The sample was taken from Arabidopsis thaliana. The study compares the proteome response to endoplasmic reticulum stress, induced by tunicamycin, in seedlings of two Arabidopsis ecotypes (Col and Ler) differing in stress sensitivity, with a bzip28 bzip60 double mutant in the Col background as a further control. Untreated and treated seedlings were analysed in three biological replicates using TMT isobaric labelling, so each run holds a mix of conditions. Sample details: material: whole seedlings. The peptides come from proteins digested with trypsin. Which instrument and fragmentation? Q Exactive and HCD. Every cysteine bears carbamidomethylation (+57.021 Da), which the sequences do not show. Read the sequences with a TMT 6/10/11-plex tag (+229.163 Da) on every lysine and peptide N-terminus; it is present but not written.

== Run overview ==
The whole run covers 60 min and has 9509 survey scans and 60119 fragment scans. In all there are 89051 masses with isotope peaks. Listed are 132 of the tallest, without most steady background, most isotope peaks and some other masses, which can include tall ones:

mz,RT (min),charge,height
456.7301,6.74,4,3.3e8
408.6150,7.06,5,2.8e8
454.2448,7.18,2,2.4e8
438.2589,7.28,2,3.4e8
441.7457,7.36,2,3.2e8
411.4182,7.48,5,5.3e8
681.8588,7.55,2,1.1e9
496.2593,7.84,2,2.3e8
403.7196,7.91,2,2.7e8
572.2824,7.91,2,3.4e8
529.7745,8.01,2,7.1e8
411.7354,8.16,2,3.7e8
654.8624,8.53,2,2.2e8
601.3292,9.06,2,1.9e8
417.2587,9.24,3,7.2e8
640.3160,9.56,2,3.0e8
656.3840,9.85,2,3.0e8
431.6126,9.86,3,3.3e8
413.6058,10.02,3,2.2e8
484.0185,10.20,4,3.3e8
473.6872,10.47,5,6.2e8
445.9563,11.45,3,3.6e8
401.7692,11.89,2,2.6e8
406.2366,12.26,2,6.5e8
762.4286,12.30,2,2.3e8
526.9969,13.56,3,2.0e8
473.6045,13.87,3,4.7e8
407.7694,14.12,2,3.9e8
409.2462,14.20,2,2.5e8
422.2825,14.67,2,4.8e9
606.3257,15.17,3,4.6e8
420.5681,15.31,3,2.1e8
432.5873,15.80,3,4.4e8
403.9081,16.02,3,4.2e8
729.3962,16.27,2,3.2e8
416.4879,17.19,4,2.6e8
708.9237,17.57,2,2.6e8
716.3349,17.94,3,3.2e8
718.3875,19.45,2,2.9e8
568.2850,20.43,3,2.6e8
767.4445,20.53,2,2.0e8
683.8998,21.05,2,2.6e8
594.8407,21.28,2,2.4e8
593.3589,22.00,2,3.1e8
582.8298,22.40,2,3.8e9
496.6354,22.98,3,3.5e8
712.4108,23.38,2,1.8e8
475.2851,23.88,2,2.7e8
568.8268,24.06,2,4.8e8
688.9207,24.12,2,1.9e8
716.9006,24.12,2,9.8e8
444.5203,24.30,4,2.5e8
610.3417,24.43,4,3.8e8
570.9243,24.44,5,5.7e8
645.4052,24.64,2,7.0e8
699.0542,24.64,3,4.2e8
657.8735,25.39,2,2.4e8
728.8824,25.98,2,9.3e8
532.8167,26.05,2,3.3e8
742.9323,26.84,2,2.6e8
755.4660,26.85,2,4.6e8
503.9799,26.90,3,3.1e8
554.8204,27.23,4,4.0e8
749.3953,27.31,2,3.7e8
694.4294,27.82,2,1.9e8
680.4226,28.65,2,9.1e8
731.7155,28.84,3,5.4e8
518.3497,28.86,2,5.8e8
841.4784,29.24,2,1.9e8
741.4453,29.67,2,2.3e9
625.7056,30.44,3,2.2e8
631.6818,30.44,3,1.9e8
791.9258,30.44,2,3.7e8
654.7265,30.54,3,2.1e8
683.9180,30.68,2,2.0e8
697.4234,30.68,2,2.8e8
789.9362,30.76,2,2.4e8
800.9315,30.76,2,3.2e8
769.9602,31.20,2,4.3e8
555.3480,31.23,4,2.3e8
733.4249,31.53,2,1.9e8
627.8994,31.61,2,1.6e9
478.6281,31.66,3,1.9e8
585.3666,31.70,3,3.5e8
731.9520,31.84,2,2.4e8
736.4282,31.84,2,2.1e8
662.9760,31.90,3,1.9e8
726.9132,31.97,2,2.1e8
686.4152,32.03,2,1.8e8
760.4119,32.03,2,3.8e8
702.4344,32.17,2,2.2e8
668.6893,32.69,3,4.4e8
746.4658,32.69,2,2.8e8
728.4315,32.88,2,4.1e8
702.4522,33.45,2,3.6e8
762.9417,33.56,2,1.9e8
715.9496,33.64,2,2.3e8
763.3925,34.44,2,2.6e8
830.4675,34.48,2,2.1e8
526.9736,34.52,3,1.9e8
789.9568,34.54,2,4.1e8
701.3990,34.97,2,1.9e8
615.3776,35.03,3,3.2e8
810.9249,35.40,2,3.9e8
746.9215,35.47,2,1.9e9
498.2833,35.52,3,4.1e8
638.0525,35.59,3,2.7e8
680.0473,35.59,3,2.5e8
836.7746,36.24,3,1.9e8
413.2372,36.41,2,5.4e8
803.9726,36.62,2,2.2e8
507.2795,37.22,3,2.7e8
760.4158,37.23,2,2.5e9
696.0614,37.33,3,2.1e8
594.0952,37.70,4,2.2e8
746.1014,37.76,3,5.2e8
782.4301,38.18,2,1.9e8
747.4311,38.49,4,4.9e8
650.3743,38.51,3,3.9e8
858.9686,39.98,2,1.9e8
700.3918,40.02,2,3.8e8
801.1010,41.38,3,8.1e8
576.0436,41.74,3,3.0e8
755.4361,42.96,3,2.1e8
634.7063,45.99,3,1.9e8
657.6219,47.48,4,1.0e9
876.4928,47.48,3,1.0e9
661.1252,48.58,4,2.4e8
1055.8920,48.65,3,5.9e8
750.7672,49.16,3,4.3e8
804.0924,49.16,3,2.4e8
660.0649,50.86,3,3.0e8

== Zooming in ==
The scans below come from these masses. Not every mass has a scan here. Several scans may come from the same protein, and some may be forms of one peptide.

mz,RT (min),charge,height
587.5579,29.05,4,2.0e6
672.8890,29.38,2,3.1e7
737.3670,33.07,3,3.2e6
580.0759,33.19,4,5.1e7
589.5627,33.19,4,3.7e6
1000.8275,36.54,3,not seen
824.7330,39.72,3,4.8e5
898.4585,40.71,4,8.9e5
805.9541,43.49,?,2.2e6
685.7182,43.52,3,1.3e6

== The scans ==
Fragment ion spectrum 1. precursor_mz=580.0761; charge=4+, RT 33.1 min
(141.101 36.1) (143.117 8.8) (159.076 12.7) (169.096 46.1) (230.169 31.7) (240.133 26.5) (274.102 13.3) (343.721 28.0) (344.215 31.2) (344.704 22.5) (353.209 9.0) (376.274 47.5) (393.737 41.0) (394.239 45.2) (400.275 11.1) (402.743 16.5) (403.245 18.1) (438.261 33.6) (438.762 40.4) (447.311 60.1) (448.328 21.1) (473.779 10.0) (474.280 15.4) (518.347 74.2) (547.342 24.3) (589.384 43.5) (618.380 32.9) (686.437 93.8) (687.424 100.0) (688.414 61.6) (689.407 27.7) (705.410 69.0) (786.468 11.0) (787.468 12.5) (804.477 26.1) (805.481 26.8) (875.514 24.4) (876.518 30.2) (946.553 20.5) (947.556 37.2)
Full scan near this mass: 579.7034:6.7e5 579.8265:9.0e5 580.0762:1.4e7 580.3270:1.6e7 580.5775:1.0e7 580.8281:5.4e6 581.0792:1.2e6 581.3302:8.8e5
Peptide call: FAVASVAAVSADAGGGAPAAAK, probability 0.99
Peak assignments: 141.101 internal AP-CO; 159.076 internal AS; 169.096 internal AP; 230.169 cleaved tag; 240.133 internal APA; 274.102 internal SAD; 343.721 y5++; 376.274 y1; 447.311 y2; 518.347 y3; 547.342 b3; 589.384 y4; 618.380 b4; 686.437 y5; 705.410 b5; 786.468 b6-H2O; 804.477 b6; 805.481 b6 isotope; 875.514 b7; 946.553 b8

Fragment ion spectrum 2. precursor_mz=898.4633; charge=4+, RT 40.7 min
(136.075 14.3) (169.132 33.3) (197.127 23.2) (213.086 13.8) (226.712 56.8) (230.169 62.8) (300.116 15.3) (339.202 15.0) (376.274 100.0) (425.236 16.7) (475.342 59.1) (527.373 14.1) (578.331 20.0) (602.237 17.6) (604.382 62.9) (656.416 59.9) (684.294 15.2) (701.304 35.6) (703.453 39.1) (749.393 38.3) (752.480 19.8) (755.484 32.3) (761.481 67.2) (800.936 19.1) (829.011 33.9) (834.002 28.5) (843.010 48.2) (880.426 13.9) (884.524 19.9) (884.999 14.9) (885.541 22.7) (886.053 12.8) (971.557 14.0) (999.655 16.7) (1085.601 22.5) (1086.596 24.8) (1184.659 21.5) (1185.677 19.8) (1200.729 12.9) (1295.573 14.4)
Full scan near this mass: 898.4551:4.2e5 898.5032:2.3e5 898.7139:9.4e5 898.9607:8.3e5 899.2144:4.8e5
Peptide call: ALLEVESNVPIQQQQLLYN[Deamidated]GNEMGNSDK, probability 0.70 / ALLEVESNVPIQQQQLLYNGN[Deamidated]EMGNSDK, probability 0.10
The peaks do not settle the modification site.
Peak assignments (first sequence): 136.075 imm Y; 230.169 cleaved tag; 339.202 internal PIQ; 376.274 y1; 527.373 b3; 578.331 y3; 656.416 b4; 749.393 y5; 755.484 b5; 884.524 b6; 971.557 b7; 1085.601 b8; 1086.596 b8 isotope; 1184.659 b9; 1185.677 b9 isotope; 1295.573 y10

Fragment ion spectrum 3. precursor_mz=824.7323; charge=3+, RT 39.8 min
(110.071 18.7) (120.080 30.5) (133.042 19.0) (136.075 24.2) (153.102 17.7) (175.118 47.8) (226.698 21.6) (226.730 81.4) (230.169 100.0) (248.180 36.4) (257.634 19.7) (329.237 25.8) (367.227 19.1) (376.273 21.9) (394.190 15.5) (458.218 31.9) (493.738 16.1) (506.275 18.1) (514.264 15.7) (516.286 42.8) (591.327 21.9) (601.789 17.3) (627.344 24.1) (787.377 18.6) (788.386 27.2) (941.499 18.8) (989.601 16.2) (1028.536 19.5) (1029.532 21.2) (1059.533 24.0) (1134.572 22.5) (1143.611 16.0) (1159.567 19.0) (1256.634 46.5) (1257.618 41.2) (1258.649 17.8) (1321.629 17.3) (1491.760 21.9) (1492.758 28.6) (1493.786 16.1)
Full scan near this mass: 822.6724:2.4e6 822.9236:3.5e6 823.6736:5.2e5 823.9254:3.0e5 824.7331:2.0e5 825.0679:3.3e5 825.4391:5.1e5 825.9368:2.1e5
Peptide call: HM[Oxidation]LCQATEPMSTFLEYIR, probability 0.99
Peak assignments: 110.071 imm H; 120.080 imm F; 133.042 imm C(cam); 136.075 imm Y; 175.118 y1; 230.169 cleaved tag; 257.634 b2++; 367.227 b1; 394.190 b4++; 458.218 b5++; 493.738 b6++; 514.264 b2; 627.344 b3; 787.377 b4; 941.499 y7; 1028.536 y8; 1029.532 y8 isotope; 1159.567 y9; 1256.634 y10; 1257.618 y10 isotope

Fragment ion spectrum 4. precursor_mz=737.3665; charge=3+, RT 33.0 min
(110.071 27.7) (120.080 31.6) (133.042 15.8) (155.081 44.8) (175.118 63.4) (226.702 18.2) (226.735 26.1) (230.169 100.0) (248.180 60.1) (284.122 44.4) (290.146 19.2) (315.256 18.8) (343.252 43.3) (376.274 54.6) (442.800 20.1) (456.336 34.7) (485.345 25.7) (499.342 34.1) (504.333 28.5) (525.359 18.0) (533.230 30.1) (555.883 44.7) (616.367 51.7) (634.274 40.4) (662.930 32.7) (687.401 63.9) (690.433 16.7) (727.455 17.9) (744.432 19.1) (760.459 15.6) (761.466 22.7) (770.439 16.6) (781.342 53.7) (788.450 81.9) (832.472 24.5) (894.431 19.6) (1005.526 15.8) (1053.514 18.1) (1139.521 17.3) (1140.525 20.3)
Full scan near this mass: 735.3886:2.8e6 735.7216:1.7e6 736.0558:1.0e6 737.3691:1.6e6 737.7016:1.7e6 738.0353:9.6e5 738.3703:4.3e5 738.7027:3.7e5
Peptide call: ILCATPGESGTLFTGGEDR, probability 0.99
Peak assignments: 120.080 imm F; 133.042 imm C(cam); 155.081 internal PG; 175.118 y1; 230.169 cleaved tag; 284.122 internal PGE; 290.146 y2; 315.256 a1; 343.252 b1; 456.336 b2; 533.230 y5; 616.367 b3; 634.274 y6; 687.401 b4; 760.459 a5; 770.439 b5-H2O; 781.342 y7; 788.450 b5; 894.431 y8; 1139.521 y11; 1140.525 y11 isotope

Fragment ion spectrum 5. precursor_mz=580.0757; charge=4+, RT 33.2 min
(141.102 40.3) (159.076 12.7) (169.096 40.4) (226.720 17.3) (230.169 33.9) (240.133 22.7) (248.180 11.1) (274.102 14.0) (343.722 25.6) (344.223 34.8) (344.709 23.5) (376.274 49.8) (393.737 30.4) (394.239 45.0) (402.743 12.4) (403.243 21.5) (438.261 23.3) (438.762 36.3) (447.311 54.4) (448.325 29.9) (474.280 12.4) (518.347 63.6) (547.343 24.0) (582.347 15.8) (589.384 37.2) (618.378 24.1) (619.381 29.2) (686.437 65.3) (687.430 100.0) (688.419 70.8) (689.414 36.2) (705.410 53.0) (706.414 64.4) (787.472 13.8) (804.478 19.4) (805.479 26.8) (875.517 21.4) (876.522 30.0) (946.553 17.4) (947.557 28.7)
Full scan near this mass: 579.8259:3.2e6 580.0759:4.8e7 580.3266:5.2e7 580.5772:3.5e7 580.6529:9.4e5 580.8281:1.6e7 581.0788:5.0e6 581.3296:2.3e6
The same precursor as scan 1 and at about the same time. Shared peaks include that scan's b7, b8, y1, y2, y3, y4, y5 and y5++.
Peptide call: FAVASVAAVSADAGGGAPAAAK, probability 0.99
Peak assignments: 141.102 internal AP-CO; 159.076 internal AS; 169.096 internal AP; 230.169 cleaved tag; 240.133 internal APA; 274.102 internal SAD; 343.722 y5++; 376.274 y1; 447.311 y2; 518.347 y3; 547.343 b3; 589.384 y4; 618.378 b4; 686.437 y5; 705.410 b5; 804.478 b6; 875.517 b7; 946.553 b8

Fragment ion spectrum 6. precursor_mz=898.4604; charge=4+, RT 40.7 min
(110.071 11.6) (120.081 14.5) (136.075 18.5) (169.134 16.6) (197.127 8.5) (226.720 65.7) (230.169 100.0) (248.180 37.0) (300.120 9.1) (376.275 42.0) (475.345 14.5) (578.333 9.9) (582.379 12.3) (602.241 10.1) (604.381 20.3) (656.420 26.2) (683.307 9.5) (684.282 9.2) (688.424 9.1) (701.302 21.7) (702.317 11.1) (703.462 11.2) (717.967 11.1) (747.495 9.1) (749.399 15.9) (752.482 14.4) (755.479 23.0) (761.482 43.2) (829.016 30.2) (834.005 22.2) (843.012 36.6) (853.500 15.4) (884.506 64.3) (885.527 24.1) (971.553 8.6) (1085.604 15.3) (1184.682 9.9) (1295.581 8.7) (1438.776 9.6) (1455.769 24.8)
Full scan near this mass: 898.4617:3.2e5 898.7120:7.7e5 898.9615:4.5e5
Peptide call: ALLEVESNVPIQQQQLLYN[Deamidated]GNEMGNSDK, probability 0.70 / ALLEVESNVPIQQQQLLYNGN[Deamidated]EMGNSDK, probability 0.15
Peak assignments (first sequence): 136.075 imm Y; 230.169 cleaved tag; 376.275 y1; 578.333 y3; 656.420 b4; 749.399 y5; 755.479 b5; 884.506 b6; 971.553 b7; 1085.604 b8; 1184.682 b9; 1295.581 y10

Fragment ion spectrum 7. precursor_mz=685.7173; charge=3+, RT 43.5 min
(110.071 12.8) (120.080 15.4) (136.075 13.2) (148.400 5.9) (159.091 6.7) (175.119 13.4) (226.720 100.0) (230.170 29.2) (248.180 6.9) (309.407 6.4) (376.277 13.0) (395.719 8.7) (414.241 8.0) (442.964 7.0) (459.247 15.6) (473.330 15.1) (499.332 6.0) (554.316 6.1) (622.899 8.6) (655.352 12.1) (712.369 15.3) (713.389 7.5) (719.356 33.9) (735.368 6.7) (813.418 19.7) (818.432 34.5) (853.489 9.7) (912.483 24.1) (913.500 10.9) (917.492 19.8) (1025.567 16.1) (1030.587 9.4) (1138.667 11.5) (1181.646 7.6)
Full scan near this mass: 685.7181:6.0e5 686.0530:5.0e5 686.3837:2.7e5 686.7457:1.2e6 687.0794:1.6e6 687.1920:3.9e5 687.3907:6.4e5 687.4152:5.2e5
Peptide call: M[Oxidation]IDNVVLIVTGTLHER, probability 0.99
Peak assignments: 110.071 imm H; 175.119 y1; 230.170 cleaved tag; 554.316 y4; 655.352 y5; 712.369 y6; 719.356 b4; 813.418 y7; 818.432 b5; 853.489 b6-CH4SO; 912.483 y8; 913.500 y8 isotope; 917.492 b6; 1025.567 y9; 1030.587 b7; 1138.667 y10

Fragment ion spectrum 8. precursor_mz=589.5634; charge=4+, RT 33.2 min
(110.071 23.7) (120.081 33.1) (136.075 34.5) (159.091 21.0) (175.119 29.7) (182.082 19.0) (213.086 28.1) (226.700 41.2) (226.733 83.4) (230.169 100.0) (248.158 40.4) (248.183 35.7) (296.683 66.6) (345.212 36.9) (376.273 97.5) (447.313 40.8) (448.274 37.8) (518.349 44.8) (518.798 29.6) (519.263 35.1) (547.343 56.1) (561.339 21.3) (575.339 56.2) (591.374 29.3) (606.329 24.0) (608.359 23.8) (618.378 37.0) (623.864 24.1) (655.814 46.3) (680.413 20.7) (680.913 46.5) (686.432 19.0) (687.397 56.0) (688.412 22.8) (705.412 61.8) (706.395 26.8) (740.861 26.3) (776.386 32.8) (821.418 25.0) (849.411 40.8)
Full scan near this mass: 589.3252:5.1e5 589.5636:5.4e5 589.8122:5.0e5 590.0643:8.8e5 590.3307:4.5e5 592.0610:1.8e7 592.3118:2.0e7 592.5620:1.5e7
Relative to scan 1, this peptide measures about 37.95 Da heavier. Recurring here: that scan's b3, b4, b5, y1, y2, y3 and y5.
Peptide call: FAVASVAAVSADAGGGAPAAAK plus a calcium ion in place of two protons (+37.947 Da), site not determined, probability 0.90
Peak assignments: 120.081 imm F; 230.169 cleaved tag; 376.273 y1; 447.313 y2; 448.274 b2; 518.349 y3; 547.343 b3; 618.378 b4; 655.814 y13++; 686.432 y5; 687.397 b5-H2O; 705.412 b5; 740.861 y15++; 776.386 y16++

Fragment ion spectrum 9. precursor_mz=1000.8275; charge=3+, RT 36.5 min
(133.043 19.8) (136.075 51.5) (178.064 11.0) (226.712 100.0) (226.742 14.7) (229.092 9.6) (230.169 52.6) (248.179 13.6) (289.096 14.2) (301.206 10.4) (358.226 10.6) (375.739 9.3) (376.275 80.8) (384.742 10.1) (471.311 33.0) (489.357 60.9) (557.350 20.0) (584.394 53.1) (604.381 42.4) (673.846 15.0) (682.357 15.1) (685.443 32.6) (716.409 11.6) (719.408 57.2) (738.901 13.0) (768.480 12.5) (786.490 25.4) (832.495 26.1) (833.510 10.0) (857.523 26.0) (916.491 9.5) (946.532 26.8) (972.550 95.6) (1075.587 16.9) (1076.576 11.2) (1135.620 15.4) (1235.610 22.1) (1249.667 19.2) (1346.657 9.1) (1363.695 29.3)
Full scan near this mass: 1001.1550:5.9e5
Peptide call: AGLLTTADYNNLCQ[Deamidated]CENLDDIK, probability 0.50 / AGLLTTADYNNLCQCENLDDIK as its M+1 isotope, probability 0.35
Either deamidation, or the instrument picked a heavier isotope.
Peak assignments (first sequence): 133.043 imm C(cam); 136.075 imm Y; 229.092 internal NN; 230.169 cleaved tag; 301.206 b1; 358.226 b2; 376.275 y1; 471.311 b3; 489.357 y2; 584.394 b4; 604.381 y3; 685.443 b5; 719.408 y4; 768.480 b6-H2O; 786.490 b6; 832.495 y5; 833.510 y5 isotope; 857.523 b7; 946.532 y6; 972.550 b8; 1075.587 y7; 1076.576 y7 isotope; 1135.620 b9; 1235.610 y8; 1249.667 b10; 1346.657 b11-NH3; 1363.695 b11

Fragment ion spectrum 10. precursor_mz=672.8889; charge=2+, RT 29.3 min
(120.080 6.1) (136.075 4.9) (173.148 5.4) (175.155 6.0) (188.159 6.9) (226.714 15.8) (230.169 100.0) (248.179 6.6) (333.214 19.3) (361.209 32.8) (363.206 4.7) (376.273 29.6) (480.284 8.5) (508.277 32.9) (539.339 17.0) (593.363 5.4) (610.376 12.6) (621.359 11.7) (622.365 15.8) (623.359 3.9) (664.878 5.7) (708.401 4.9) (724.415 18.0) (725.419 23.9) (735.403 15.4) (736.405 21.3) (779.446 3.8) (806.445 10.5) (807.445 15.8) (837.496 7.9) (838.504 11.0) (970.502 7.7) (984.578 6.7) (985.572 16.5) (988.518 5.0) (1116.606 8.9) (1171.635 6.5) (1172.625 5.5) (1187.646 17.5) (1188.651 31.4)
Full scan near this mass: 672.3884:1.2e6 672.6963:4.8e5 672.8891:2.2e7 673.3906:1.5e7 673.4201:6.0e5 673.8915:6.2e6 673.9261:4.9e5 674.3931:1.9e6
Peptide call: MFINAYK, probability 0.65 / MFLNAYK, probability 0.35
Leucine and isoleucine cannot be told apart here.
Peak assignments (first sequence): 120.080 imm F; 136.075 imm Y; 230.169 cleaved tag; 333.214 a1; 361.209 b1; 376.273 y1; 480.284 a2; 508.277 b2; 539.339 y2; 593.363 a3; 610.376 y3; 621.359 b3; 724.415 y4; 735.403 b4; 806.445 b5; 837.496 y5; 984.578 y6

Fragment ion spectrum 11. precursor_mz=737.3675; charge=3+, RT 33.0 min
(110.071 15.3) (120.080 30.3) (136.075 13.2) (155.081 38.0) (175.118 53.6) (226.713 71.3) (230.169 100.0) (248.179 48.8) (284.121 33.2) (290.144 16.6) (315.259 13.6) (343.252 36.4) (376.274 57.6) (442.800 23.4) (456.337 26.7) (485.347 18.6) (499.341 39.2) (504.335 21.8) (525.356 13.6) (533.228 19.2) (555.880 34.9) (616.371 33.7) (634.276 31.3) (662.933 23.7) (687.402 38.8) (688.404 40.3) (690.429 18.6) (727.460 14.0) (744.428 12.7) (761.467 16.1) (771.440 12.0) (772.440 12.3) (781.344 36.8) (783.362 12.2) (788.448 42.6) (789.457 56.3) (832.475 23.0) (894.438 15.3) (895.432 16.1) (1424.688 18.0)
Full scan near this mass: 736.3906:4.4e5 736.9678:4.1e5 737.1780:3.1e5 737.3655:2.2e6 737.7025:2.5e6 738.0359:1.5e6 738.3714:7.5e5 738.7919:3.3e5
The same precursor as scan 4 and at about the same time. The peaks in common include scan 4's b3, b4, b5, y1, y2, y5, y6 and y7.
Peptide call: ILCATPGESGTLFTGGEDR, probability 0.99
Peak assignments: 120.080 imm F; 175.118 y1; 230.169 cleaved tag; 284.121 internal PGE; 290.144 y2; 315.259 a1; 343.252 b1; 456.337 b2; 533.228 y5; 616.371 b3; 634.276 y6; 687.402 b4; 781.344 y7; 788.448 b5

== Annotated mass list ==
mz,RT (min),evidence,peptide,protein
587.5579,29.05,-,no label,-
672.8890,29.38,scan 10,MFINAYK (I or L uncertain),RPP0B (or a close relative)
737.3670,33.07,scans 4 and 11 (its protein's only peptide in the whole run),ILCATPGESGTLFTGGEDR,Uncharacterized protein At1g65030 (Q8H177) (rests on one peptide)
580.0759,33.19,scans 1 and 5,FAVASVAAVSADAGGGAPAAAK,RPP0B
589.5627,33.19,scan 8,"FAVASVAAVSADAGGGAPAAAK and a calcium ion in place of two protons (+37.947 Da), position not fixed by the fragments",RPP0B
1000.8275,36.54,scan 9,AGLLTTADYNNLCQ[Deamidated]CENLDDIK (uncertain),VHA-d1 (or a close relative)
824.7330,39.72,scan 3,HM[Oxidation]LCQATEPMSTFLEYIR,VHA-d1 (or a close relative)
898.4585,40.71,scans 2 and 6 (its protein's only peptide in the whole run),ALLEVESNVPIQQQQLLYN[Deamidated]GNEMGNSDK (uncertain),"DDI1, if the peptide is right (rests on one peptide)"
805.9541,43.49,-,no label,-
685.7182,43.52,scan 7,M[Oxidation]IDNVVLIVTGTLHER,VHA-d1 (or a close relative)

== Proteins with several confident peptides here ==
- Scans 1, 5, 8 and 10: 2 peptides of Large ribosomal subunit protein uL10y (RPP0B, Q42112). These scans cover residues 242-248 and 277-298 of its 320 residues. 1 of the peptides could also come from a close relative.
- Scans 3, 7 and 9: 3 peptides of V-type proton ATPase subunit d1 (VHA-d1, Q9LJI5). These scans cover residues 25-46, 84-101 and 105-120 of its 351 residues. Each could also come from a close relative.